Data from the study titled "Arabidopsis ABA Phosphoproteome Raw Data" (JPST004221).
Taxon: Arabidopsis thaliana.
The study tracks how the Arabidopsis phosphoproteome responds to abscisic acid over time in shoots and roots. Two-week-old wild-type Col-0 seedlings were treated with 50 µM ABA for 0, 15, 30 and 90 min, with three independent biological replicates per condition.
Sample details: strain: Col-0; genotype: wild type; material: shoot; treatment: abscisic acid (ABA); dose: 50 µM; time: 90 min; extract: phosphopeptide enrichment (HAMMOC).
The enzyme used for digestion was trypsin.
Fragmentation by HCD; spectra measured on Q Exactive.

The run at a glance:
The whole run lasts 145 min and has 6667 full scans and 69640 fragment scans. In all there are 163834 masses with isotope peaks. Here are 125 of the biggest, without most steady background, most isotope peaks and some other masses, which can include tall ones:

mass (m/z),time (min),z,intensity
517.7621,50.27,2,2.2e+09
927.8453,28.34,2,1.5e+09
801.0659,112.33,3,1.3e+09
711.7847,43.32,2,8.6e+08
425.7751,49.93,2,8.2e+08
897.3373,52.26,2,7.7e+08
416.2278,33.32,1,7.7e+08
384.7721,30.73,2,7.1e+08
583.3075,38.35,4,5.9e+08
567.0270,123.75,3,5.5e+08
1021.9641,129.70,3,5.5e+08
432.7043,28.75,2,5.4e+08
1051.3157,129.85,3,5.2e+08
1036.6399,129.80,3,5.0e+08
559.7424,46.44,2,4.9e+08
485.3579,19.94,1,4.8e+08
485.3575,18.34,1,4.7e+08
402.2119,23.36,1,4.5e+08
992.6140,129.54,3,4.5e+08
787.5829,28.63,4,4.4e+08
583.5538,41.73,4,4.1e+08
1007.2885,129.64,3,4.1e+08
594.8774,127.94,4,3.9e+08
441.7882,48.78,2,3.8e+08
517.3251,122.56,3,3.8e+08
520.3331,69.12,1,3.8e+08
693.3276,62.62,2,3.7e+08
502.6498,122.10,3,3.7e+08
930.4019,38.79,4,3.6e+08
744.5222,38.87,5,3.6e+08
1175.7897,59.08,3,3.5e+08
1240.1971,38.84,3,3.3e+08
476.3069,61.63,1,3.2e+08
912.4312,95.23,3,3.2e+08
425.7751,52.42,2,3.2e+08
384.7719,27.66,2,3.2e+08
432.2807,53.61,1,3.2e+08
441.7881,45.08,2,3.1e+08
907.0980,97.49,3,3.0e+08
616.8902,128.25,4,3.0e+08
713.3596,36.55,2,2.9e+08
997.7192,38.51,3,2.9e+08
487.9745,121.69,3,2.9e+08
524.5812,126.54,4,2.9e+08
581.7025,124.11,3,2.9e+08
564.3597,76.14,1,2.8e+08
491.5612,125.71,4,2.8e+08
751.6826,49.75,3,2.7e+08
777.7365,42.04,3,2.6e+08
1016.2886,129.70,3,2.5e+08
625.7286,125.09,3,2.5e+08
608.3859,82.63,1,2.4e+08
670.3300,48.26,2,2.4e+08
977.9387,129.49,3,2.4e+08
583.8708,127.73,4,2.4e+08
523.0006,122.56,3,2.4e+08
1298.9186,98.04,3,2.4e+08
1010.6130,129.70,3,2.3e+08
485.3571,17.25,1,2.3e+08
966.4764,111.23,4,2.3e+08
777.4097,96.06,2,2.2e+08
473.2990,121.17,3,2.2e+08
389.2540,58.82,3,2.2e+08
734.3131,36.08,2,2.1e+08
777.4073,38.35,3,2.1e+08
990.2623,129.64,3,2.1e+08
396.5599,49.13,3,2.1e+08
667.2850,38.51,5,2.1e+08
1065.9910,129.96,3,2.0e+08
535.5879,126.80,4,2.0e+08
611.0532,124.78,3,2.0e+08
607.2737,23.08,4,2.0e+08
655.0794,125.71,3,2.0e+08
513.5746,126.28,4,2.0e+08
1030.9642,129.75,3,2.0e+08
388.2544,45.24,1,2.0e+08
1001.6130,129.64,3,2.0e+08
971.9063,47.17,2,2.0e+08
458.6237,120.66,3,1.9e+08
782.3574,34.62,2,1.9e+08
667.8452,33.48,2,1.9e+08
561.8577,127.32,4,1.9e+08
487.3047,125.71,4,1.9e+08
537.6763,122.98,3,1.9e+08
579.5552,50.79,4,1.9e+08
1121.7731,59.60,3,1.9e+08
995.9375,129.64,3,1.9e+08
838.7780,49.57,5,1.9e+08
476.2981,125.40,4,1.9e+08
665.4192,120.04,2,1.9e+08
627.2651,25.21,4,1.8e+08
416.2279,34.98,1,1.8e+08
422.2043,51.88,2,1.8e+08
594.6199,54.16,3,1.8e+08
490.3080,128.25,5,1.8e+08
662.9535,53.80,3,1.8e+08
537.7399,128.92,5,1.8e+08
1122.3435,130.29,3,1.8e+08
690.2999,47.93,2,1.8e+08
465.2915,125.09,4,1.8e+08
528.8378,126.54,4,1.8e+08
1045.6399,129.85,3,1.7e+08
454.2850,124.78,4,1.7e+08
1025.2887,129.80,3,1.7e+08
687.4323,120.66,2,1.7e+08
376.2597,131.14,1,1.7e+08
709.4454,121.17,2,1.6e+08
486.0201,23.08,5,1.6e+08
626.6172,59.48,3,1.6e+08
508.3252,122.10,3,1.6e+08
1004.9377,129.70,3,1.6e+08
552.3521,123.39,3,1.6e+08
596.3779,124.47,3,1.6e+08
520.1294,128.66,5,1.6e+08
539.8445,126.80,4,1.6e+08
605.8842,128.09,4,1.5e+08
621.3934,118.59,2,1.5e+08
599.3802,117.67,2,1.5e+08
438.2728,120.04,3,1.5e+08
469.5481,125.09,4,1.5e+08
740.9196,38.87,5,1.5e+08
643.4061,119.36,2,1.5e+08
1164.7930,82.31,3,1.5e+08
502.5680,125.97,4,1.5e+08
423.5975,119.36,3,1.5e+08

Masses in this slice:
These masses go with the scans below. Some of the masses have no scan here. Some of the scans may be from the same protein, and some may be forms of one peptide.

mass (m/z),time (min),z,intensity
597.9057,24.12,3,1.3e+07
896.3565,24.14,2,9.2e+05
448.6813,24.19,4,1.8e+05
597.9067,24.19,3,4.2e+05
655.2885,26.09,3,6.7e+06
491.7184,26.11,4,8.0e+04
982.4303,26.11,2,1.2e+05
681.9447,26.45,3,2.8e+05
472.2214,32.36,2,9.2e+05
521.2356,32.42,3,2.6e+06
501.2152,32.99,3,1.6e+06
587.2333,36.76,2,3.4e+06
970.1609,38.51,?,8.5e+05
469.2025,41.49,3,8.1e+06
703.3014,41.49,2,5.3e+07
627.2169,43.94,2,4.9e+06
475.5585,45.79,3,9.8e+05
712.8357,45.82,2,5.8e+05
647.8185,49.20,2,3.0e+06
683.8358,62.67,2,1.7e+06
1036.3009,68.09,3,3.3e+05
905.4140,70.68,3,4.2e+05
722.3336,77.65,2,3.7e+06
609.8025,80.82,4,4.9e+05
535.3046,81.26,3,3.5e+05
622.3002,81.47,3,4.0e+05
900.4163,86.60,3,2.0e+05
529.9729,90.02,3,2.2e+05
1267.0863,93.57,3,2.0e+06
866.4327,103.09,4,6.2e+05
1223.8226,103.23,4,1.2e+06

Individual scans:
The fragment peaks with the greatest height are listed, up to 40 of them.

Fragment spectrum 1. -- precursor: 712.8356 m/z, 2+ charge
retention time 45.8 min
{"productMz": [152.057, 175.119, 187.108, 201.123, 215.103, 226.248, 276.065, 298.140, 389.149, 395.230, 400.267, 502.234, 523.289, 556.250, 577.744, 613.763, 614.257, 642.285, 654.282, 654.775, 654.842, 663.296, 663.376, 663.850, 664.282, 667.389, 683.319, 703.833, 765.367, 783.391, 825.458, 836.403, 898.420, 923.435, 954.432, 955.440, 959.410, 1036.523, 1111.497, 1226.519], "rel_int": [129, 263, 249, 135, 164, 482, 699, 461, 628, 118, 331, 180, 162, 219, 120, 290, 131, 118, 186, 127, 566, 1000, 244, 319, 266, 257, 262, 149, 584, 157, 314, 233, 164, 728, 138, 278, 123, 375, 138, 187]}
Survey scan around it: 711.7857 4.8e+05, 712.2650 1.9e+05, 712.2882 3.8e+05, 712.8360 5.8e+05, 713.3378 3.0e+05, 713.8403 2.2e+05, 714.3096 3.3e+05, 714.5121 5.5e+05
Possible sequences:
1. DC[Carbamidomethyl]LLSAPST[Phospho]PKR, probability 75%
2. DC[Carbamidomethyl]LLSAPS[Phospho]TPKR, probability 20%
Protein: DNA glycosylase/AP lyase ROS1 (ROS1, Q9SJQ6)
Ions assigned, assuming the first:
| m/z | ion |
|---|---|
| 175.119 | y1 +R |
| 400.267 | y3 +PK |
| 765.367 | y6 +PST[Phospho] |
| 836.403 | y7 +A |
| 923.435 | y8 +S |
| 1036.523 | y9 +L |
| 276.065 | b2 +DC[Carbamidomethyl] |
| 389.149 | b3 +L |
| 502.234 | b4 +L |
| 667.389 | y6-H3PO4 |
| 825.458 | y8-H3PO4 |
| 663.850 | parent-H3PO4 2+ |
| 703.833 | parent-H2O 2+ |
| 201.123 | internal LS |

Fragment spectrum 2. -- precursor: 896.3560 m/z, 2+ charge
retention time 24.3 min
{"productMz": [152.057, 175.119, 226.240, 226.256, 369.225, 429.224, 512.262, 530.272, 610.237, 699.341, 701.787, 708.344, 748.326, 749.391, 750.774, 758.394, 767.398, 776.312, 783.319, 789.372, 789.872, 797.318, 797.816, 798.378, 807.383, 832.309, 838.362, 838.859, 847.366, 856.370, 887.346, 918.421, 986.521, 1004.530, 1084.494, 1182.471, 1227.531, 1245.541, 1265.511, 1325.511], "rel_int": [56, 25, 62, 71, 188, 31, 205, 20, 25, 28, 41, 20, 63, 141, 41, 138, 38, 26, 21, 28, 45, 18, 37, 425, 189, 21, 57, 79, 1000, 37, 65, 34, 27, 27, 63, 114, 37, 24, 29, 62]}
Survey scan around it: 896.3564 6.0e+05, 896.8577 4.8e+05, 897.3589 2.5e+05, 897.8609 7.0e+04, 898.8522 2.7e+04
Possible sequences:
1. KYHT[Phospho]PS[Phospho]PERS[Phospho]PPR, probability 99%
Protein: Peptidyl-prolyl cis-trans isomerase CYP63 (CYP63, Q9LY75)
Ions assigned:
| m/z | ion |
|---|---|
| 175.119 | y1 +R |
| 369.225 | y3 +PP |
| 918.421 | y7 |
| 1182.471 | y9 +PS[Phospho] |
| 750.774 | y11 2+ +HT[Phospho] |
| 832.309 | y12 2+ +Y |
| 429.224 | b3 +KYH |
| 610.237 | b4 +T[Phospho] |
| 1084.494 | y9-H3PO4 |
| 1265.511 | y10-H3PO4 |
| 701.787 | y11-H3PO4 2+ |
| 783.319 | y12-H3PO4 2+ |
| 512.262 | b4-H3PO4 |
| 776.312 | b6-H3PO4 |
| 1325.511 | b10-H3PO4 |
| 847.366 | parent-H3PO4 2+ |
| 887.346 | parent-H2O 2+ |

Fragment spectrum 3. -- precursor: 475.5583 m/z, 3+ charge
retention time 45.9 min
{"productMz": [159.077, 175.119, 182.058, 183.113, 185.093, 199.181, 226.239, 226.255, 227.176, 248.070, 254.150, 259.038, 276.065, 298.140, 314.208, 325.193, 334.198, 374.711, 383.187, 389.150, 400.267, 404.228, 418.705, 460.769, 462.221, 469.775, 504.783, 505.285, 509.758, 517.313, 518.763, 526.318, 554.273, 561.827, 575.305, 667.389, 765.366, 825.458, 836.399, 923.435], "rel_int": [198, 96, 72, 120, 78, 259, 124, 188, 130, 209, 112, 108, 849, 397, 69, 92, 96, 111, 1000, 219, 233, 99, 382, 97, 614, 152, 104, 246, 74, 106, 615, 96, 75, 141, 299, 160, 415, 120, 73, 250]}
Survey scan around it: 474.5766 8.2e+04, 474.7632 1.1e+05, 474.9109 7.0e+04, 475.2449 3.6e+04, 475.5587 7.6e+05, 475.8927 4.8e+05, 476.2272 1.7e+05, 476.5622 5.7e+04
Possible sequences:
1. DC[Carbamidomethyl]LLSAPST[Phospho]PKR, probability 75%
2. DC[Carbamidomethyl]LLSAPS[Phospho]TPKR, probability 25%
Protein: DNA glycosylase/AP lyase ROS1 (ROS1, Q9SJQ6)
Ions assigned, assuming the first:
| m/z | ion |
|---|---|
| 175.119 | y1 +R |
| 400.267 | y3 +PK |
| 765.366 | y6 +PST[Phospho] |
| 383.187 | y6 2+ |
| 836.399 | y7 +A |
| 418.705 | y7 2+ |
| 923.435 | y8 +S |
| 462.221 | y8 2+ |
| 518.763 | y9 2+ +L |
| 575.305 | y10 2+ +L |
| 276.065 | b2 +DC[Carbamidomethyl] |
| 389.150 | b3 +L |
| 667.389 | y6-H3PO4 |
| 334.198 | y6-H3PO4 2+ |
| 825.458 | y8-H3PO4 |
| 469.775 | y9-H3PO4 2+ |
| 509.758 | y9-H2O 2+ |
| 526.318 | y10-H3PO4 2+ |
| 248.070 | a2 |
| 159.077 | internal SA |
| 185.093 | internal PS |
| 199.181 | internal LL-CO |
| 227.176 | internal LL |
| 314.208 | internal LLS |

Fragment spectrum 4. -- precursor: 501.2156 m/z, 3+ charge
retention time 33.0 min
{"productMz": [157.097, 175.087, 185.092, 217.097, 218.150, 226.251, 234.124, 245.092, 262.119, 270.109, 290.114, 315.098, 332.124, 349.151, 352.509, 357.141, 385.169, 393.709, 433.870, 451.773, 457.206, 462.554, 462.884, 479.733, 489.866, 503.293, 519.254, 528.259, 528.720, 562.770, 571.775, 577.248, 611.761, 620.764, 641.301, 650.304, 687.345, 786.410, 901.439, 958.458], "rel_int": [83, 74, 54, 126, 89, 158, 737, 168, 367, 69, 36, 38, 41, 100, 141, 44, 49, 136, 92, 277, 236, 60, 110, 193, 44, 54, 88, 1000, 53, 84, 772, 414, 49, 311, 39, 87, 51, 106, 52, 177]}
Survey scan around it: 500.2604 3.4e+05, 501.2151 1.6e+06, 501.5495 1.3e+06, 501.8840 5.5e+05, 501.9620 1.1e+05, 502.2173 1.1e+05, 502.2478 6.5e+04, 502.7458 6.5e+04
Possible sequences:
1. NFSPGDVS[Phospho]DREAK, probability 99%
Protein: Peptidyl-prolyl cis-trans isomerase CYP63 (CYP63, Q9LY75)
Ions assigned:
| m/z | ion |
|---|---|
| 218.150 | y2 +AK |
| 503.293 | y4 +RE |
| 528.720 | y9 2+ |
| 577.248 | y10 2+ +P |
| 385.169 | y10 3+ |
| 620.764 | y11 2+ +S |
| 262.119 | b2 +NF |
| 349.151 | b3 +S |
| 687.345 | y6-H3PO4 |
| 786.410 | y7-H3PO4 |
| 393.709 | y7-H3PO4 2+ |
| 901.439 | y8-H3PO4 |
| 958.458 | y9-H3PO4 |
| 479.733 | y9-H3PO4 2+ |
| 528.259 | y10-H3PO4 2+ |
| 571.775 | y11-H3PO4 2+ |
| 611.761 | y11-H2O 2+ |
| 245.092 | b2-NH3 |
| 332.124 | b3-NH3 |
| 234.124 | a2 |
| 157.097 | internal SP-CO |
| 185.092 | internal SP |
| 270.109 | internal PGD |
| 357.141 | internal SPGD |

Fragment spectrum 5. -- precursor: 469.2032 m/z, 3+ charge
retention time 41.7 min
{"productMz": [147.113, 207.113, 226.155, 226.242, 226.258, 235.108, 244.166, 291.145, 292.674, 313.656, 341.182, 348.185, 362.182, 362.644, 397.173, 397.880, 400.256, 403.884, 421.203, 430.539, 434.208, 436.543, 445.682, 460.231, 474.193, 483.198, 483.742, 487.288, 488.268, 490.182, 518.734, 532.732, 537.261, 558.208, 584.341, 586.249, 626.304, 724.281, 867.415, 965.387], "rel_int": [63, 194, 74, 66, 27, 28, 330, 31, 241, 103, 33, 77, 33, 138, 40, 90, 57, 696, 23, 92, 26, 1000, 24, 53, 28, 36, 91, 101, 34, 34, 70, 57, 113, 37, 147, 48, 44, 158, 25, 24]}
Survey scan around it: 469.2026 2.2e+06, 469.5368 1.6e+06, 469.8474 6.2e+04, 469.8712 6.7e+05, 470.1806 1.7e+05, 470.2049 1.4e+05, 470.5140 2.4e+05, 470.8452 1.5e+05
Possible sequences:
1. SFRS[Phospho]PS[Phospho]PSGVPK, probability 99%
Protein: Peptidyl-prolyl cis-trans isomerase CYP63 (CYP63, Q9LY75)
Ions assigned:
| m/z | ion |
|---|---|
| 147.113 | y1 +K |
| 244.166 | y2 +P |
| 400.256 | y4 +GV |
| 487.288 | y5 +S |
| 584.341 | y6 +P |
| 292.674 | y6 2+ |
| 586.249 | y10 2+ |
| 235.108 | b2 +SF |
| 558.208 | b4 +RS[Phospho] |
| 226.155 | y2-H2O |
| 537.261 | y10-H3PO4 2+ |
| 460.231 | b4-H3PO4 |
| 724.281 | b6-H3PO4 |
| 362.644 | b6-H3PO4 2+ |
| 965.387 | b9-H3PO4 |
| 483.198 | b9-H3PO4 2+ |
| 532.732 | b10-H3PO4 2+ |
| 207.113 | a2 |
| 436.543 | parent-H3PO4 3+ |
| 341.182 | internal PSGV |

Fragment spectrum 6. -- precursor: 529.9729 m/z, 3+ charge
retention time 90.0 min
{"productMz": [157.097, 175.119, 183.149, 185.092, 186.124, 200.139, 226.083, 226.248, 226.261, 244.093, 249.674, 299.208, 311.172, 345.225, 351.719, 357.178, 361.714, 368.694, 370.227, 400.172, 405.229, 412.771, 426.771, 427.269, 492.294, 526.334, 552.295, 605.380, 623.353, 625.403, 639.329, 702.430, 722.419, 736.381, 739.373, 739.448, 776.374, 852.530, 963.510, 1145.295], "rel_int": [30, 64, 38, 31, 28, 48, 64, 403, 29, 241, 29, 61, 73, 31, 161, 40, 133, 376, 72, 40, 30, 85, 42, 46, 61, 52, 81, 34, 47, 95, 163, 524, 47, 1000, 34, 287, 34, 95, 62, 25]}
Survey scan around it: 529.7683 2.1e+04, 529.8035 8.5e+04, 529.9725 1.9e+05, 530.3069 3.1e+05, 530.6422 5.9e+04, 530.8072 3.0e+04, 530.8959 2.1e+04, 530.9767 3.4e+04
Possible sequences:
1. VGKQLVNIPSFMVR, probability 99%
Protein: Small ribosomal subunit protein uS4z (RPS9B, Q9LXG1)
Ions assigned:
| m/z | ion |
|---|---|
| 175.119 | y1 +R |
| 405.229 | y3 +MV |
| 552.295 | y4 +F |
| 639.329 | y5 +S |
| 736.381 | y6 +P |
| 368.694 | y6 2+ |
| 963.510 | y8 +NI |
| 157.097 | b2 +VG |
| 526.334 | b5 +KQL |
| 625.403 | b6 +V |
| 739.448 | b7 +N |
| 370.227 | b7 2+ |
| 852.530 | b8 +I |
| 426.771 | b8 2+ |
| 722.419 | b7-NH3 |
| 361.714 | b7-NH3 2+ |
| 185.092 | internal PS |
| 186.124 | internal GK |
| 427.269 | internal GKQL |

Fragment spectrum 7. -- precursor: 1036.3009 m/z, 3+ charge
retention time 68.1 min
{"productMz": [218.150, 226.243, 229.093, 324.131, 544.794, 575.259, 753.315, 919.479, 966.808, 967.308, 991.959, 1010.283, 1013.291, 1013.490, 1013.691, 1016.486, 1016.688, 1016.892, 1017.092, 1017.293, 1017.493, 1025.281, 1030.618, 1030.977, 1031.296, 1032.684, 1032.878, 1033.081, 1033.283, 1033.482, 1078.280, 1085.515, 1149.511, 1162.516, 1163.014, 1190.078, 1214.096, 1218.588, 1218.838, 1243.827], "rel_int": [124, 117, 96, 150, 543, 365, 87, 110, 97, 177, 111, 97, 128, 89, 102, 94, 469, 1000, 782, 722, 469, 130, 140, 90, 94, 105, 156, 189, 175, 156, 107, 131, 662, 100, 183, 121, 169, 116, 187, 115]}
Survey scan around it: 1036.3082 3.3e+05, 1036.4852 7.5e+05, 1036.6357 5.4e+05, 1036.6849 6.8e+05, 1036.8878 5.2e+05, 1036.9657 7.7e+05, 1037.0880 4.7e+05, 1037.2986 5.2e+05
Possible sequences: unknown

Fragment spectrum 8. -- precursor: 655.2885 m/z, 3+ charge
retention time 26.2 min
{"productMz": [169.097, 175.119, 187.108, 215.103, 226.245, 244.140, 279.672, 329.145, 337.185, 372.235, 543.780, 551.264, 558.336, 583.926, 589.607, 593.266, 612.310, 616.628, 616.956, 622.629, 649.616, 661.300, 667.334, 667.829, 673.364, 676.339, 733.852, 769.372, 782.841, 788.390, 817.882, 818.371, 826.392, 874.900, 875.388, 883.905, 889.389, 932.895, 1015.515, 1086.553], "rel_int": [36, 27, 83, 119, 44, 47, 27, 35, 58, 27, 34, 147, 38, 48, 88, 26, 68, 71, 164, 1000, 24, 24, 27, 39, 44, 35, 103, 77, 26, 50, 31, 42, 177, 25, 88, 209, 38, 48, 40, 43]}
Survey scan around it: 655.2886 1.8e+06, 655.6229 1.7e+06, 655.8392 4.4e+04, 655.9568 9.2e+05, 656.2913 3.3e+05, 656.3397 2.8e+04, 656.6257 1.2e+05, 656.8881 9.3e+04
Possible sequences:
1. VDNADQHANLDDSVKS[Phospho]R, probability 90%
2. VDNADQHANLDDS[Phospho]VKSR, probability 5%
Protein: Peptidyl-prolyl cis-trans isomerase CYP63 (CYP63, Q9LY75)
Ions assigned, assuming the first:
| m/z | ion |
|---|---|
| 175.119 | y1 +R |
| 661.300 | y11 2+ |
| 782.841 | y13 2+ +DQ |
| 875.388 | y15 2+ +NA |
| 583.926 | y15 3+ |
| 932.895 | y16 2+ +D |
| 215.103 | b2 +VD |
| 329.145 | b3 +N |
| 244.140 | y2-H3PO4 |
| 372.235 | y3-H3PO4 |
| 558.336 | y5-H3PO4 |
| 279.672 | y5-H3PO4 2+ |
| 673.364 | y6-H3PO4 |
| 337.185 | y6-H3PO4 2+ |
| 788.390 | y7-H3PO4 |
| 1015.515 | y9-H3PO4 |
| 1086.553 | y10-H3PO4 |
| 543.780 | y10-H3PO4 2+ |
| 612.310 | y11-H3PO4 2+ |
| 676.339 | y12-H3PO4 2+ |
| 733.852 | y13-H3PO4 2+ |
| 769.372 | y14-H3PO4 2+ |
| 826.392 | y15-H3PO4 2+ |
| 883.905 | y16-H3PO4 2+ |
| 187.108 | a2 |
| 622.629 | parent-H3PO4 3+ |
| 649.616 | parent-NH3 3+ |

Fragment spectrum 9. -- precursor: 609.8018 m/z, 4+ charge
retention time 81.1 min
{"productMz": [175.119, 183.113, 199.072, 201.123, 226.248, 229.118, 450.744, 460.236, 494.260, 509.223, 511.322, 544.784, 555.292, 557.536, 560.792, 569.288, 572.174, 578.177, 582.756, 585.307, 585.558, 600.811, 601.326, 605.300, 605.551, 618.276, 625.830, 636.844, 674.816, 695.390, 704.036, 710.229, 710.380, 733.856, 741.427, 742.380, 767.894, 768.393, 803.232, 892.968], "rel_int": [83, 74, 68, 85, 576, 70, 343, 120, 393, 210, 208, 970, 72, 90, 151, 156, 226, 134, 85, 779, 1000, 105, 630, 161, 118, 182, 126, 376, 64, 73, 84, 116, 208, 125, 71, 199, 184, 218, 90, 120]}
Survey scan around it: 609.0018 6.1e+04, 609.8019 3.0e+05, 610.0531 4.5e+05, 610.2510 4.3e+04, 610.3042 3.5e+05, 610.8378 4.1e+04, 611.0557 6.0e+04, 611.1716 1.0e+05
Possible sequences:
1. LDS[Phospho]QKHIDFALTSPFGGGRPGR, probability 99%
Protein: Small ribosomal subunit protein uS4z (RPS9B, Q9LXG1)
Ions assigned:
| m/z | ion |
|---|---|
| 175.119 | y1 +R |
| 450.744 | y9 2+ |
| 494.260 | y10 2+ +S |
| 544.784 | y11 2+ +T |
| 601.326 | y12 2+ +L |
| 636.844 | y13 2+ +A |
| 710.380 | y14 2+ +F |
| 767.894 | y15 2+ +D |
| 892.968 | y17 2+ +HI |
| 229.118 | b2 +LD |
| 509.223 | b8 2+ |
| 582.756 | b9 2+ +F |
| 618.276 | b10 2+ +A |
| 674.816 | b11 2+ +L |
| 460.236 | b8-H3PO4 2+ |
| 569.288 | b10-H3PO4 2+ |
| 625.830 | b11-H3PO4 2+ |
| 768.393 | b14-H3PO4 2+ |
| 201.123 | a2 |
| 585.307 | parent-H3PO4 4+ |
| 605.300 | parent-H2O 4+ |
| 605.551 | parent-NH3 4+ |
| 585.558 | parent-H3PO4 4+ M+1 |

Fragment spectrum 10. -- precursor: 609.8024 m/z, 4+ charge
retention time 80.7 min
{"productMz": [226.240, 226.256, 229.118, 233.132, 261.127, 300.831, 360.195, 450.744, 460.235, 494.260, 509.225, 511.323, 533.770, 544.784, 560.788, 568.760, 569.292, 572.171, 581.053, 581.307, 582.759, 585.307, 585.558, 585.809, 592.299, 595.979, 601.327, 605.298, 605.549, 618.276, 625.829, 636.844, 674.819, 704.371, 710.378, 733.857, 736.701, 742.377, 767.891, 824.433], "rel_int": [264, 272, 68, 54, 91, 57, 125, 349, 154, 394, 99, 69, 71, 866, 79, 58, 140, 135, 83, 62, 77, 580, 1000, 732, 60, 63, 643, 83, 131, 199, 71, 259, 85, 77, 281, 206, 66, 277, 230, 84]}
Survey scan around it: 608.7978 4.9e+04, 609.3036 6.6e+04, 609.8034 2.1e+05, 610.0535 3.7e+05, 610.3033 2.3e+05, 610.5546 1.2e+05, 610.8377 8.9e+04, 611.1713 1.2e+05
Same precursor as scan 9 and at about the same time. Shared peaks include scan 9's b11 2+, y9 2+, y10 2+, y11 2+, y12 2+, y13 2+, y14 2+ and y15 2+.
Possible sequences:
1. LDS[Phospho]QKHIDFALTSPFGGGRPGR, probability 90%
Protein: Small ribosomal subunit protein uS4z (RPS9B, Q9LXG1)
Ions assigned:
| m/z | ion |
|---|---|
| 450.744 | y9 2+ |
| 300.831 | y9 3+ |
| 494.260 | y10 2+ +S |
| 544.784 | y11 2+ +T |
| 601.327 | y12 2+ +L |
| 636.844 | y13 2+ +A |
| 710.378 | y14 2+ +F |
| 767.891 | y15 2+ +D |
| 824.433 | y16 2+ +I |
| 736.701 | y20 3+ |
| 229.118 | b2 +LD |
| 509.225 | b8 2+ |
| 582.759 | b9 2+ +F |
| 618.276 | b10 2+ +A |
| 674.819 | b11 2+ +L |
| 460.235 | b8-H3PO4 2+ |
| 533.770 | b9-H3PO4 2+ |
| 569.292 | b10-H3PO4 2+ |
| 625.829 | b11-H3PO4 2+ |
| 585.307 | parent-H3PO4 4+ |
| 605.298 | parent-H2O 4+ |
| 605.549 | parent-NH3 4+ |
| 585.558 | parent-H3PO4 4+ M+1 |
| 585.809 | parent-H3PO4 4+ M+2 |

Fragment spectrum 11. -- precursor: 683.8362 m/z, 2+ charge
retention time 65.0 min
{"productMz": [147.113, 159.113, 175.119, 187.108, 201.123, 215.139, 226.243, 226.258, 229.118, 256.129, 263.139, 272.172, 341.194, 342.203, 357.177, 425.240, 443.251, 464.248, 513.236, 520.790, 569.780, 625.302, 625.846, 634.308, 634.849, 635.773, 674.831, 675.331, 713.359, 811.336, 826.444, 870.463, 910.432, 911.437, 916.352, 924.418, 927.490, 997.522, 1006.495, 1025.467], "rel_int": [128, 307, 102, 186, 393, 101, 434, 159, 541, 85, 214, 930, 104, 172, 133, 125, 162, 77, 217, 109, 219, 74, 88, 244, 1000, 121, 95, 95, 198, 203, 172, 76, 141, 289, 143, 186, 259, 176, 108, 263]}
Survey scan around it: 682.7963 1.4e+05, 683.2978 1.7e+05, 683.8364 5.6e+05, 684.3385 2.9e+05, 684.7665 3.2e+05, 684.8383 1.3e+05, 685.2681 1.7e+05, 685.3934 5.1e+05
Possible sequences:
1. DLLTLDEKS[Phospho]PR, probability 99%
Protein: Small ribosomal subunit protein uS4z (RPS9B, Q9LXG1)
Ions assigned:
| m/z | ion |
|---|---|
| 175.119 | y1 +R |
| 272.172 | y2 +P |
| 811.336 | y6 |
| 924.418 | y7 +L |
| 1025.467 | y8 +T |
| 513.236 | y8 2+ |
| 569.780 | y9 2+ +L |
| 229.118 | b2 +DL |
| 342.203 | b3 +L |
| 443.251 | b4 +T |
| 341.194 | y3-H3PO4 |
| 713.359 | y6-H3PO4 |
| 826.444 | y7-H3PO4 |
| 927.490 | y8-H3PO4 |
| 464.248 | y8-H3PO4 2+ |
| 520.790 | y9-H3PO4 2+ |
| 425.240 | b4-H2O |
| 997.522 | b9-H3PO4 |
| 201.123 | a2 |
| 634.849 | parent-H3PO4 2+ |
| 674.831 | parent-H2O 2+ |
| 215.139 | internal LT |
| 675.331 | parent-H2O 2+ M+1 |

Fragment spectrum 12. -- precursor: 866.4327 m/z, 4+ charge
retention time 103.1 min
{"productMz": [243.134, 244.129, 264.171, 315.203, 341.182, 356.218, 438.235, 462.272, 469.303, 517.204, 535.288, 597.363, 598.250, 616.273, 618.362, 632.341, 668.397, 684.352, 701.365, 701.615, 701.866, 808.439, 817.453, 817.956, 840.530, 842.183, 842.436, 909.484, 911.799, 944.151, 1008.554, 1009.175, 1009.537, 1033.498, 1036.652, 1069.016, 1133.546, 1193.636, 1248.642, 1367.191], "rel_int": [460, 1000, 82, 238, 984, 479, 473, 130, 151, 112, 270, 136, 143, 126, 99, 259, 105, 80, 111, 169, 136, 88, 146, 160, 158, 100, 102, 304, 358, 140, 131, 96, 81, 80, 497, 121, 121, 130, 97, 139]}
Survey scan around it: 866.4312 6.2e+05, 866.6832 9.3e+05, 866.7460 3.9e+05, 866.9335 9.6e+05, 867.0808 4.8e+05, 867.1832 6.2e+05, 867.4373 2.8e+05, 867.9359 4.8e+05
Possible sequences:
1. LELLQAQSC[Carbamidomethyl]PDAITNHVHLLQNPAS[Phospho]PPPPPQ, probability 85%
Protein: NAD-capped RNA hydrolase DXO1 (DXO1, Q8RY73)
Ions assigned:
| m/z | ion |
|---|---|
| 244.129 | y2 +PQ |
| 341.182 | y3 +P |
| 438.235 | y4 +P |
| 535.288 | y5 +P |
| 632.341 | y6 +P |
| 243.134 | b2 +LE |
| 356.218 | b3 +L |
| 469.303 | b4 +L |
| 597.363 | b5 +Q |
| 668.397 | b6 +A |
| 1248.642 | b22 2+ |
| 701.365 | y7-H3PO4 |
| 1367.191 | b25-H3PO4 2+ |
Apparently also in the isolation window: SENWVSNTGESDVNAVTWGVFPAK, 3+, precursor 865.41. Ions: y3 315.203, y4 462.272, b4 517.204, b5 616.273, y6 618.362

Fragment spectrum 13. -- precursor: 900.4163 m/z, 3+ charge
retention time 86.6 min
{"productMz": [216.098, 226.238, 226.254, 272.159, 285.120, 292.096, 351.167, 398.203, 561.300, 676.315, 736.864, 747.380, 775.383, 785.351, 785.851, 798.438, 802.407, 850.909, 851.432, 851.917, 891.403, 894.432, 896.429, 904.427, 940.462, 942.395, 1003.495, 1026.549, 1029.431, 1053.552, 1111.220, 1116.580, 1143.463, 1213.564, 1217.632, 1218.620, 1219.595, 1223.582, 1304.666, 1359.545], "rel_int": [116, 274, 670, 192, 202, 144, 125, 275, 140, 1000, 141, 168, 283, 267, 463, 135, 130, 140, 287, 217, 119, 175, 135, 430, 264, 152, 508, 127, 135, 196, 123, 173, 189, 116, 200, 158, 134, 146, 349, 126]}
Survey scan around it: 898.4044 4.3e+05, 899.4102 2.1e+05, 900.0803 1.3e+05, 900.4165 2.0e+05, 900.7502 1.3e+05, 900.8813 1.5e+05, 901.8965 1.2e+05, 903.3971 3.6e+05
Possible sequences:
1. TNNWDNSSSHISFT[Phospho]IDQPGKRSK, probability 55%
Ions assigned:
| m/z | ion |
|---|---|
| 216.098 | b2 +TN |
| 1143.463 | b10 |
| 798.438 | y14-H3PO4 2+ |

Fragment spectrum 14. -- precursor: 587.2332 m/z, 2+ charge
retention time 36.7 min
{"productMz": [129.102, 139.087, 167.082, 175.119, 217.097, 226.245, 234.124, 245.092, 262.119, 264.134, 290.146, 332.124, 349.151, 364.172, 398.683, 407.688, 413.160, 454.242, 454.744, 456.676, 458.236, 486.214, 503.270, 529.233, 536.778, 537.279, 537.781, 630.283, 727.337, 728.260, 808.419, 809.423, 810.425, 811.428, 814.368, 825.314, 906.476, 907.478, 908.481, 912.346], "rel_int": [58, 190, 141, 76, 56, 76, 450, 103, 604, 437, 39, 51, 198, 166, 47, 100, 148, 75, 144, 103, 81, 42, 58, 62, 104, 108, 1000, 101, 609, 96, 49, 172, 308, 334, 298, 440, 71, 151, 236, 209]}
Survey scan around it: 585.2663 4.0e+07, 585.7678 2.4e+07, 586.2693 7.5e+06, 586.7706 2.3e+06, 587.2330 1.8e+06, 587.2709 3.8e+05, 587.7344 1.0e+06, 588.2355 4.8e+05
Against scan 4, the neutral mass is about 328.17 Da lighter. The peaks in common include scan 4's b2 and b3. Shifted by that mass, divided by the ion's charge: scan 4's y4 to 175.119 (y1 here), y10 2+ to 413.160 (y7 2+ here), y11 2+ to 456.676 (y8 2+ here).
Possible sequences:
1. NFSPGDVS[Phospho]DR, probability 99%
Protein: Peptidyl-prolyl cis-trans isomerase CYP63 (CYP63, Q9LY75)
Ions assigned:
| m/z | ion |
|---|---|
| 175.119 | y1 +R |
| 290.146 | y2 +D |
| 728.260 | y6 |
| 825.314 | y7 +P |
| 413.160 | y7 2+ |
| 912.346 | y8 +S |
| 456.676 | y8 2+ |
| 262.119 | b2 +NF |
| 349.151 | b3 +S |
| 458.236 | y4-H3PO4 |
| 630.283 | y6-H3PO4 |
| 727.337 | y7-H3PO4 |
| 364.172 | y7-H3PO4 2+ |
| 814.368 | y8-H3PO4 |
| 407.688 | y8-H3PO4 2+ |
| 245.092 | b2-NH3 |
| 332.124 | b3-NH3 |
| 234.124 | a2 |

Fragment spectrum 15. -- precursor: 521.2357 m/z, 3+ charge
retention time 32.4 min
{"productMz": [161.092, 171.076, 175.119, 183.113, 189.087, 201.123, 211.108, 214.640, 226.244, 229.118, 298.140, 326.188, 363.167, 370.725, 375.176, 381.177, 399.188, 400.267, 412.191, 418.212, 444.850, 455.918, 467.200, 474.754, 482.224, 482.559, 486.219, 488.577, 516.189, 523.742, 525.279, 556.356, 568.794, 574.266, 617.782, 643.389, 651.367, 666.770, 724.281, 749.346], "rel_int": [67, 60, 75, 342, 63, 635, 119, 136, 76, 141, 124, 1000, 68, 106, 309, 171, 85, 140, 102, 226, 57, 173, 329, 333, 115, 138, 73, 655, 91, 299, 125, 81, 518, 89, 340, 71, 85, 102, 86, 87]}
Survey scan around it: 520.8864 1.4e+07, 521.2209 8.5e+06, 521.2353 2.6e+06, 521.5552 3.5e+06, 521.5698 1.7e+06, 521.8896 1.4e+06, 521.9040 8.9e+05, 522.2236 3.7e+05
Possible sequences:
1. SFRS[Phospho]PS[Phospho]PSGVPKR, probability 45%
2. S[Phospho]FRS[Phospho]PSPSGVPKR, probability 25%
3. S[Phospho]FRSPS[Phospho]PSGVPKR, probability 15%
Protein: Peptidyl-prolyl cis-trans isomerase CYP63 (CYP63, Q9LY75)
Ions assigned, assuming the first:
| m/z | ion |
|---|---|
| 175.119 | y1 +R |
| 400.267 | y3 +PK |
| 556.356 | y5 +GV |
| 643.389 | y6 +S |
| 370.725 | y7 2+ +P |
| 724.281 | b6-H3PO4 |
| 488.577 | parent-H3PO4 3+ |

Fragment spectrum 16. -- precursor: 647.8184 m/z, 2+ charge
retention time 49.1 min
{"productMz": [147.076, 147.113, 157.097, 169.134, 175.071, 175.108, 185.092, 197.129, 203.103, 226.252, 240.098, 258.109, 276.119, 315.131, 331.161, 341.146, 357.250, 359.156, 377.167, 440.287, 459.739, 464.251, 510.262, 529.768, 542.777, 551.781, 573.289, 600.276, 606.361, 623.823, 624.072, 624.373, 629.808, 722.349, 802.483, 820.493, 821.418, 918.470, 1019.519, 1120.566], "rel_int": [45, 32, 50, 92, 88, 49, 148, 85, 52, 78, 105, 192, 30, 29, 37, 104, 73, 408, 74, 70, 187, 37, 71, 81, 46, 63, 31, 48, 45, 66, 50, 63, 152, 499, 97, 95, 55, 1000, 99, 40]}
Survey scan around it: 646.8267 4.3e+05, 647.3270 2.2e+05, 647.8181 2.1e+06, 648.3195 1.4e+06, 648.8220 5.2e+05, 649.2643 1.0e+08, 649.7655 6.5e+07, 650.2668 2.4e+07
Possible sequences:
1. SSTTPVPST[Phospho]PLK, probability 90%
2. SSTTPVPS[Phospho]TPLK, probability 10%
Protein: Jacalin-related lectin 34 (JAL34, O04310)
Ions assigned, assuming the first:
| m/z | ion |
|---|---|
| 147.113 | y1 +K |
| 357.250 | y3 +PL |
| 722.349 | y6 +PST[Phospho] |
| 821.418 | y7 +V |
| 918.470 | y8 +P |
| 459.739 | y8 2+ |
| 1019.519 | y9 +T |
| 510.262 | y9 2+ |
| 1120.566 | y10 +T |
| 175.071 | b2 +SS |
| 276.119 | b3 +T |
| 377.167 | b4 +T |
| 573.289 | b6 +PV |
| 440.287 | y4-H3PO4 |
| 624.373 | y6-H3PO4 |
| 820.493 | y8-H3PO4 |
| 551.781 | y10-H2O 2+ |
| 258.109 | b3-H2O |
| 359.156 | b4-H2O |
| 147.076 | a2 |
| 157.097 | internal PS-CO |
| 169.134 | internal PV-CO |
| 175.108 | internal TT-CO |
| 185.092 | internal PS |
| 197.129 | internal PV |
| 203.103 | internal TT |

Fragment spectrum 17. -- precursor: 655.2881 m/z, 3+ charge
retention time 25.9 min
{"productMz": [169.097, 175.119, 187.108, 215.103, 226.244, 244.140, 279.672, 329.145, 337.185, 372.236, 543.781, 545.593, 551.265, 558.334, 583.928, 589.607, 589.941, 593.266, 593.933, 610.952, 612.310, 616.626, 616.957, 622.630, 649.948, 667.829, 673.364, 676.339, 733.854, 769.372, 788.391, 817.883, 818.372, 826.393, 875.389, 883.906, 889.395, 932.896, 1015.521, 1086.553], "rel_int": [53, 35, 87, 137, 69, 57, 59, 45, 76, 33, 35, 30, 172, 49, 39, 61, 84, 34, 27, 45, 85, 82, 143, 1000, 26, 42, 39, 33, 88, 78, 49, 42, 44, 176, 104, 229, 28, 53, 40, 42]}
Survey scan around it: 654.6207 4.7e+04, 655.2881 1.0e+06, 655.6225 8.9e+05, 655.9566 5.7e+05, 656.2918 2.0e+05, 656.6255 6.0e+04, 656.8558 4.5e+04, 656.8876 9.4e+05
Same precursor as scan 8 and at about the same time. Recurring here: that scan's b2, b3, y1, y15 2+, y15 3+ and y16 2+.
Possible sequences:
1. VDNADQHANLDDSVKS[Phospho]R, probability 90%
2. VDNADQHANLDDS[Phospho]VKSR, probability 5%
Protein: Peptidyl-prolyl cis-trans isomerase CYP63 (CYP63, Q9LY75)
Ions assigned, assuming the first:
| m/z | ion |
|---|---|
| 175.119 | y1 +R |
| 818.372 | y14 2+ |
| 875.389 | y15 2+ +N |
| 583.928 | y15 3+ |
| 932.896 | y16 2+ +D |
| 215.103 | b2 +VD |
| 329.145 | b3 +N |
| 244.140 | y2-H3PO4 |
| 372.236 | y3-H3PO4 |
| 551.265 | y4-H2O |
| 558.334 | y5-H3PO4 |
| 279.672 | y5-H3PO4 2+ |
| 673.364 | y6-H3PO4 |
| 337.185 | y6-H3PO4 2+ |
| 788.391 | y7-H3PO4 |
| 1015.521 | y9-H3PO4 |
| 1086.553 | y10-H3PO4 |
| 543.781 | y10-H3PO4 2+ |
| 612.310 | y11-H3PO4 2+ |
| 676.339 | y12-H3PO4 2+ |
| 733.854 | y13-H3PO4 2+ |
| 769.372 | y14-H3PO4 2+ |
| 826.393 | y15-H3PO4 2+ |
| 883.906 | y16-H3PO4 2+ |
| 187.108 | a2 |
| 622.630 | parent-H3PO4 3+ |

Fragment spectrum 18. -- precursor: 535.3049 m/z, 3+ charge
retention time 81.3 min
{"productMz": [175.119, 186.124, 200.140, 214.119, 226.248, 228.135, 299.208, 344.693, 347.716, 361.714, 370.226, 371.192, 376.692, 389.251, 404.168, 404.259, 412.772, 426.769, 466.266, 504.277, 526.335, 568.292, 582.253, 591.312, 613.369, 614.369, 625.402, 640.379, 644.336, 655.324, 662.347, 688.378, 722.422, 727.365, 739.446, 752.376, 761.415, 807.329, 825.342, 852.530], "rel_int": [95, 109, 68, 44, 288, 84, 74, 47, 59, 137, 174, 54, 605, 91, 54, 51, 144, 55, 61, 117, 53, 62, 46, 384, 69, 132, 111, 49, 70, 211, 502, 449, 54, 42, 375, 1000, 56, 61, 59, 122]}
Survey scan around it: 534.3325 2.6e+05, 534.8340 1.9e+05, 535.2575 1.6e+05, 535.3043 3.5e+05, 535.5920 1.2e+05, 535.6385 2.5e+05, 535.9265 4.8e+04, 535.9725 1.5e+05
Against scan 6, the neutral mass is about 16.00 Da heavier. Shared peaks include scan 6's b5, b6, b7, b7 2+, b8, b8 2+ and y1. Shifted by that mass, divided by the ion's charge: scan 6's y4 to 568.292, y5 to 655.324, y6 to 752.376, y6 2+ to 376.692.
Possible sequences:
1. VGKQLVNIPSFM[Oxidation]VR, probability 99%
Protein: Small ribosomal subunit protein uS4z (RPS9B, Q9LXG1)
Ions assigned:
| m/z | ion |
|---|---|
| 175.119 | y1 +R |
| 568.292 | y4 +FM[Oxidation]V |
| 655.324 | y5 +S |
| 752.376 | y6 +P |
| 376.692 | y6 2+ |
| 526.335 | b5 |
| 625.402 | b6 +V |
| 739.446 | b7 +N |
| 370.226 | b7 2+ |
| 852.530 | b8 +I |
| 426.769 | b8 2+ |
| 688.378 | y6-CH4SO |
| 344.693 | y6-CH4SO 2+ |
| 722.422 | b7-NH3 |
| 361.714 | b7-NH3 2+ |
| 186.124 | internal GK |
| 200.140 | internal NI-CO |
| 214.119 | internal VN |
| 228.135 | internal NI |

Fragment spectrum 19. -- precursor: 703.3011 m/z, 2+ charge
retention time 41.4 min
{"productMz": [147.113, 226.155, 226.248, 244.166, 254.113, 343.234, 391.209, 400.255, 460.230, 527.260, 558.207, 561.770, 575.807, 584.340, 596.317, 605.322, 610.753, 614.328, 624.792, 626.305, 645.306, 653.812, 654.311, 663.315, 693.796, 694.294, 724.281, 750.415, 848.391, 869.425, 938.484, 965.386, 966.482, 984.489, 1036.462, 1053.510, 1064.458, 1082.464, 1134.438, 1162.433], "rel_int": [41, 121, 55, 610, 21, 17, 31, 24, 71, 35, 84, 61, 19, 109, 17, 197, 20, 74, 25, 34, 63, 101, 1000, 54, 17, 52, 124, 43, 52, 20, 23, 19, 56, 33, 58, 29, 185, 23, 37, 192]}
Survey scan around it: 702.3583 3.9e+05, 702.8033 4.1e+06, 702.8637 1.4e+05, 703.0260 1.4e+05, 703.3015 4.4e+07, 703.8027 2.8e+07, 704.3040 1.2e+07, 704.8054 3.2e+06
Same neutral mass as scan 5, at another charge and at about the same time. The peaks in common include that scan's b4, y1, y2, y4 and y6.
Possible sequences:
1. SFRS[Phospho]PS[Phospho]PSGVPK, probability 98%
Protein: Peptidyl-prolyl cis-trans isomerase CYP63 (CYP63, Q9LY75)
Ions assigned:
| m/z | ion |
|---|---|
| 147.113 | y1 +K |
| 244.166 | y2 +P |
| 343.234 | y3 +V |
| 400.255 | y4 +G |
| 584.340 | y6 +PS |
| 848.391 | y8 +PS[Phospho] |
| 391.209 | b3 +SFR |
| 558.207 | b4 +S[Phospho] |
| 1162.433 | b10 |
| 226.155 | y2-H2O |
| 750.415 | y8-H3PO4 |
| 460.230 | b4-H3PO4 |
| 724.281 | b6-H3PO4 |
| 965.386 | b9-H3PO4 |
| 1064.458 | b10-H3PO4 |
| 1134.438 | a10 |
| 654.311 | parent-H3PO4 2+ |
| 694.294 | parent-H2O 2+ |

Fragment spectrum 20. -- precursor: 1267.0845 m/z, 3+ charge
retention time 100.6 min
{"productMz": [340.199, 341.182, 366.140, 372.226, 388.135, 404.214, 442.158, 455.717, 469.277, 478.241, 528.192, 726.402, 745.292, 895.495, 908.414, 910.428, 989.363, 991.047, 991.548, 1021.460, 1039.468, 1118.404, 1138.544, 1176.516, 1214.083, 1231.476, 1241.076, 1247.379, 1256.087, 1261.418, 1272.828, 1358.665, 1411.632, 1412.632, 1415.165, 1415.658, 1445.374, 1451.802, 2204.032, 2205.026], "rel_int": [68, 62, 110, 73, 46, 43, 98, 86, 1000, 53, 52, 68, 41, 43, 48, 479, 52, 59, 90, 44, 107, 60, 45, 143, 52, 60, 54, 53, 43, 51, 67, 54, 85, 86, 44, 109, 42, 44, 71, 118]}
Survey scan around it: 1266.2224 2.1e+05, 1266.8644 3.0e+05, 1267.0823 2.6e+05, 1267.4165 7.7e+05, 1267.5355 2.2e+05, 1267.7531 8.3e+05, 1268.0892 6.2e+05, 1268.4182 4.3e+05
Possible sequences: no peptide assigned

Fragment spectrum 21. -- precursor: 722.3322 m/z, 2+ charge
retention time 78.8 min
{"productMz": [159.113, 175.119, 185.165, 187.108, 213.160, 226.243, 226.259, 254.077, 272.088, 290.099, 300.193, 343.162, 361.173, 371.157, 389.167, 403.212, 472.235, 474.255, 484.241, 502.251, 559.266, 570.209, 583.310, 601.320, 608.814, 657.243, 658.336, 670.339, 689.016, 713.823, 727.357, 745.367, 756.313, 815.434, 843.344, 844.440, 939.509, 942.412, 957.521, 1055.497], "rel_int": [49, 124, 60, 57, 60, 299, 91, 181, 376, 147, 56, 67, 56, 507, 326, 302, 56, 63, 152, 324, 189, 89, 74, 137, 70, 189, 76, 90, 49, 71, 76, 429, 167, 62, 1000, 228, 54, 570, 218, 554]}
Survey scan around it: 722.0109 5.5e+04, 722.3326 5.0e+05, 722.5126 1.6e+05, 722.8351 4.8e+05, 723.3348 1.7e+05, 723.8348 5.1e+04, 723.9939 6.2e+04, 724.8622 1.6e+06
Possible sequences:
1. DSSVLVSVSS[Phospho]PMR, probability 99%
Protein: DUF7081 domain-containing protein (At3g22520, A0A5S9XF08)
Ions assigned:
| m/z | ion |
|---|---|
| 175.119 | y1 +R |
| 403.212 | y3 +PM |
| 570.209 | y4 +S[Phospho] |
| 657.243 | y5 +S |
| 756.313 | y6 +V |
| 843.344 | y7 +S |
| 942.412 | y8 +V |
| 1055.497 | y9 +L |
| 290.099 | b3 +DSS |
| 389.167 | b4 +V |
| 502.251 | b5 +L |
| 601.320 | b6 +V |
| 472.235 | y4-H3PO4 |
| 559.266 | y5-H3PO4 |
| 658.336 | y6-H3PO4 |
| 745.367 | y7-H3PO4 |
| 844.440 | y8-H3PO4 |
| 957.521 | y9-H3PO4 |
| 272.088 | b3-H2O |
| 371.157 | b4-H2O |
| 484.241 | b5-H2O |
| 583.310 | b6-H2O |
| 670.339 | b7-H2O |
| 361.173 | a4 |
| 474.255 | a5 |
| 713.823 | parent-NH3 2+ |
| 159.113 | internal SV-CO |
| 185.165 | internal VL-CO |
| 187.108 | internal SV |
| 213.160 | internal VL |
| 300.193 | internal SVL |

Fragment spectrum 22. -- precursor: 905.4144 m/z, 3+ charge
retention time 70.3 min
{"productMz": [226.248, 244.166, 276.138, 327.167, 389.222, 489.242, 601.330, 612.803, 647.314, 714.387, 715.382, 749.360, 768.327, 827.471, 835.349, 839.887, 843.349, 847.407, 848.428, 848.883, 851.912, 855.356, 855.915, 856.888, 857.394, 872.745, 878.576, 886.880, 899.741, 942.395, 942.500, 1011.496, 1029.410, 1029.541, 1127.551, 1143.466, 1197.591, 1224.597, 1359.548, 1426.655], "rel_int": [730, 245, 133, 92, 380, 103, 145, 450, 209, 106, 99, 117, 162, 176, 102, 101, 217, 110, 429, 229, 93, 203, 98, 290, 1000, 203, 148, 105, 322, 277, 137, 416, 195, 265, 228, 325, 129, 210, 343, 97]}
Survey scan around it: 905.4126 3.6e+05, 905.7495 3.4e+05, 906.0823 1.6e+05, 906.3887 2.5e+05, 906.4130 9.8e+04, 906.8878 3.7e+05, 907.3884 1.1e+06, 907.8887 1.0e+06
Possible sequences:
1. M[Oxidation]KLPLDIDSPTQSENSSSSQQT[Phospho]PK, probability 60%
2. M[Oxidation]KLPLDIDSPTQSENSSSS[Phospho]QQTPK, probability 25%
3. M[Oxidation]KLPLDIDSPTQSENSSS[Phospho]SQQTPK, probability 5%
Protein: Uncharacterized protein F17J6.9 (F17J6.9, Q9C6Q0)
Ions assigned, assuming the first:
| m/z | ion |
|---|---|
| 244.166 | y2 +PK |
| 768.327 | y6 |
| 855.356 | y7 +S |
| 942.395 | y8 +S |
| 1029.410 | y9 +S |
| 1143.466 | y10 +N |
| 1359.548 | y12 +SE |
| 843.349 | y15 2+ +PTQ |
| 886.880 | y16 2+ +S |
| 276.138 | b2 +M[Oxidation]K |
| 389.222 | b3 +L |
| 714.387 | b6 +PLD |
| 827.471 | b7 +I |
| 942.500 | b8 +D |
| 1029.541 | b9 +S |
| 872.745 | parent-H3PO4 3+ |
| 899.741 | parent-NH3 3+ |
| 327.167 | internal PTQ |

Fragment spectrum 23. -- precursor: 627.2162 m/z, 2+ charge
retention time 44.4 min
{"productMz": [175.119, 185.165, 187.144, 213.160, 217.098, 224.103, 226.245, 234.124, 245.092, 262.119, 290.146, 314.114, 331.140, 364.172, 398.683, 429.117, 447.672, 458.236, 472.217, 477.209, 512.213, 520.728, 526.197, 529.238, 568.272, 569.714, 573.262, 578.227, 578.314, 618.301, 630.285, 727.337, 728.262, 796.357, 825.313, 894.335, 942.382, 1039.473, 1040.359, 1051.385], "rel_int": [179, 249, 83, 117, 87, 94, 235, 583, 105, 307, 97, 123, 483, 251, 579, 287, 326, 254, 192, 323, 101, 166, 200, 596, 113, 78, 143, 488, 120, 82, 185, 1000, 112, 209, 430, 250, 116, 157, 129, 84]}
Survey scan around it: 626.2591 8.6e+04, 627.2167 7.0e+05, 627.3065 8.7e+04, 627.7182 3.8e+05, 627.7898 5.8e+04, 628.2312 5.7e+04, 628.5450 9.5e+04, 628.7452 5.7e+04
Relative to scan 14, this peptide measures about 79.97 Da heavier. Recurring here: scan 14's b2, y1, y2, y6 and y7. Shifted by that mass: scan 14's b3 to 429.117.
Possible sequences:
1. NFS[Phospho]PGDVS[Phospho]DR, probability 99%
Protein: Peptidyl-prolyl cis-trans isomerase CYP63 (CYP63, Q9LY75)
Ions assigned:
| m/z | ion |
|---|---|
| 175.119 | y1 +R |
| 290.146 | y2 +D |
| 728.262 | y6 |
| 825.313 | y7 +P |
| 262.119 | b2 +NF |
| 429.117 | b3 +S[Phospho] |
| 458.236 | y4-H3PO4 |
| 573.262 | y5-H3PO4 |
| 630.285 | y6-H3PO4 |
| 727.337 | y7-H3PO4 |
| 364.172 | y7-H3PO4 2+ |
| 894.335 | y8-H3PO4 |
| 447.672 | y8-H3PO4 2+ |
| 245.092 | b2-NH3 |
| 331.140 | b3-H3PO4 |
| 234.124 | a2 |
| 578.227 | parent-H3PO4 2+ |

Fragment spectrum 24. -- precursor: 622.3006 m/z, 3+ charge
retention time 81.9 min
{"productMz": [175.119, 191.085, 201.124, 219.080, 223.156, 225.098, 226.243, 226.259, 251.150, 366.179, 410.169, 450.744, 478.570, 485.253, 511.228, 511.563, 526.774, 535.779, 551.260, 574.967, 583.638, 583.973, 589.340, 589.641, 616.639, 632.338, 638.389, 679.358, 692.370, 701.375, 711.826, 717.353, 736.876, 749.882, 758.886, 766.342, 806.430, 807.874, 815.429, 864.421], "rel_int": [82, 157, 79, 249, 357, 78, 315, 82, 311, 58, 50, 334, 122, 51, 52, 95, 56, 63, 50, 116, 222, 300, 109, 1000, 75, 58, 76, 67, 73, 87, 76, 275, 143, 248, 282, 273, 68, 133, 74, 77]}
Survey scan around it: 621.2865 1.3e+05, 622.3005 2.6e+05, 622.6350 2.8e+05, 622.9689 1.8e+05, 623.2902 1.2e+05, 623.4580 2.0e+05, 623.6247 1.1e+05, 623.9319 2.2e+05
Possible sequences:
1. HIDFALTS[Phospho]PFGGGRPGR, probability 90%
Protein: Small ribosomal subunit protein uS4z (RPS9B, Q9LXG1)
Ions assigned:
| m/z | ion |
|---|---|
| 175.119 | y1 +R |
| 450.744 | y9 2+ |
| 807.874 | y15 2+ |
| 864.421 | y16 2+ +I |
| 251.150 | b2 +HI |
| 366.179 | b3 +D |
| 485.253 | y10-H3PO4 2+ |
| 535.779 | y11-H3PO4 2+ |
| 701.375 | y14-H3PO4 2+ |
| 758.886 | y15-H3PO4 2+ |
| 815.429 | y16-H3PO4 2+ |
| 679.358 | b6-H2O |
| 223.156 | a2 |
| 589.641 | parent-H3PO4 3+ |

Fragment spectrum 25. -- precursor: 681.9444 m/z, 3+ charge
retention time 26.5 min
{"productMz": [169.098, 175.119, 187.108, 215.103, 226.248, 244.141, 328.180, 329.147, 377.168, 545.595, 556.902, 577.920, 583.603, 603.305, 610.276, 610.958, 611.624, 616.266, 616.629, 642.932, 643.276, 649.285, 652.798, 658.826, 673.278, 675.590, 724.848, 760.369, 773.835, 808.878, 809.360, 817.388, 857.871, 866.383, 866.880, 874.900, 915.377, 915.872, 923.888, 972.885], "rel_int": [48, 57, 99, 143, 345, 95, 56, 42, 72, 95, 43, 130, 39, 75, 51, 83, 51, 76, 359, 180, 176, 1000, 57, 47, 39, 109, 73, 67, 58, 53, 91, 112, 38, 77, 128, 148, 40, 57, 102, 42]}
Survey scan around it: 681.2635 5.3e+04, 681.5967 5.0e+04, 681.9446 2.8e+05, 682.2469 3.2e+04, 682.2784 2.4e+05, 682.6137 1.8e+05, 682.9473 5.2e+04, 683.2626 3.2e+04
Compared with scan 8, the neutral mass is about 79.97 Da heavier. Recurring here: that scan's b2, b3 and y1. Shifted by that mass, divided by the ion's charge: that scan's y15 2+ to 915.377, y16 2+ to 972.885.
Possible sequences:
1. VDNADQHANLDDS[Phospho]VKS[Phospho]R, probability 99%
Protein: Peptidyl-prolyl cis-trans isomerase CYP63 (CYP63, Q9LY75)
Ions assigned:
| m/z | ion |
|---|---|
| 175.119 | y1 +R |
| 915.377 | y15 2+ |
| 972.885 | y16 2+ +D |
| 215.103 | b2 +VD |
| 329.147 | b3 +N |
| 643.276 | b6 +ADQ |
| 244.141 | y2-H3PO4 |
| 377.168 | y6-H3PO4 2+ |
| 773.835 | y13-H3PO4 2+ |
| 809.360 | y14-H3PO4 2+ |
| 866.383 | y15-H3PO4 2+ |
| 923.888 | y16-H3PO4 2+ |
| 187.108 | a2 |
| 649.285 | parent-H3PO4 3+ |
| 866.880 | y15-H3PO4 2+ M+1 |
| 915.872 | y15 2+ M+1 |

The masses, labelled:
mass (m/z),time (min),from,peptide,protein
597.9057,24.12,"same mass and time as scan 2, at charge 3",KYHT[Phospho]PS[Phospho]PERS[Phospho]PPR,CYP63
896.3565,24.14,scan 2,KYHT[Phospho]PS[Phospho]PERS[Phospho]PPR,CYP63
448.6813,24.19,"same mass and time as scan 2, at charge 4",KYHT[Phospho]PS[Phospho]PERS[Phospho]PPR,CYP63
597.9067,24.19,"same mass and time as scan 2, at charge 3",KYHT[Phospho]PS[Phospho]PERS[Phospho]PPR,CYP63
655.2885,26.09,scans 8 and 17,VDNADQHANLDDSVKS[Phospho]R (site uncertain),CYP63
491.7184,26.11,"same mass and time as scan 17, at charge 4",VDNADQHANLDDSVKS[Phospho]R (site uncertain),CYP63
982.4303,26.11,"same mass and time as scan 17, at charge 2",VDNADQHANLDDSVKS[Phospho]R (site uncertain),CYP63
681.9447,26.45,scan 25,VDNADQHANLDDS[Phospho]VKS[Phospho]R,CYP63
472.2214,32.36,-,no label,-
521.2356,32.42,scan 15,SFRS[Phospho]PS[Phospho]PSGVPKR (site uncertain),CYP63
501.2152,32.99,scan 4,NFSPGDVS[Phospho]DREAK,CYP63
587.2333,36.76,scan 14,NFSPGDVS[Phospho]DR,CYP63
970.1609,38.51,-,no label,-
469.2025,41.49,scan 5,SFRS[Phospho]PS[Phospho]PSGVPK,CYP63
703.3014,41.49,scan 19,SFRS[Phospho]PS[Phospho]PSGVPK,CYP63
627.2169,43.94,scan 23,NFS[Phospho]PGDVS[Phospho]DR,CYP63
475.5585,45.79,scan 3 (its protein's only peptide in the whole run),DC[Carbamidomethyl]LLSAPST[Phospho]PKR (site uncertain),ROS1 (rests on one peptide)
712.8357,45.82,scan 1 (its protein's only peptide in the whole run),DC[Carbamidomethyl]LLSAPST[Phospho]PKR (site uncertain),ROS1 (rests on one peptide)
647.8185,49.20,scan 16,SSTTPVPST[Phospho]PLK (site uncertain),JAL34
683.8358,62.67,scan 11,DLLTLDEKS[Phospho]PR,RPS9B
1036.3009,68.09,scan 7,no label,-
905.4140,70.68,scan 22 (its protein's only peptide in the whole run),M[Oxidation]KLPLDIDSPTQSENSSSSQQT[Phospho]PK (site uncertain),F17J6.9 (rests on one peptide)
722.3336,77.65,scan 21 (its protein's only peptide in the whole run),DSSVLVSVSS[Phospho]PMR,DUF7081 domain-containing protein (A0A5S9XF08) (rests on one peptide)
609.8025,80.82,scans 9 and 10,LDS[Phospho]QKHIDFALTSPFGGGRPGR,RPS9B
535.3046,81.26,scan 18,VGKQLVNIPSFM[Oxidation]VR,RPS9B
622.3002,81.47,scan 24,HIDFALTS[Phospho]PFGGGRPGR,RPS9B
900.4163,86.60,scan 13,TNNWDNSSSHISFT[Phospho]IDQPGKRSK (uncertain),-
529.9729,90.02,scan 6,VGKQLVNIPSFMVR,RPS9B
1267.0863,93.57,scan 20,no label,-
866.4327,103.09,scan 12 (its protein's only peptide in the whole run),LELLQAQSC[Carbamidomethyl]PDAITNHVHLLQNPAS[Phospho]PPPPPQ,DXO1 (rests on one peptide)
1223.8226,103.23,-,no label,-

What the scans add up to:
- Scans 2, 4, 5, 8, 14, 15, 17, 19, 23 and 25: 6 peptides of Peptidyl-prolyl cis-trans isomerase CYP63 (CYP63, Q9LY75). These scans cover residues 197-209, 325-341, 400-412 and 428-440 of its 570 residues.
- Scans 6, 9, 10, 11, 18 and 24: 4 peptides of Small ribosomal subunit protein uS4z (RPS9B, Q9LXG1). These scans cover residues 60-70 and 138-173 of its 198 residues.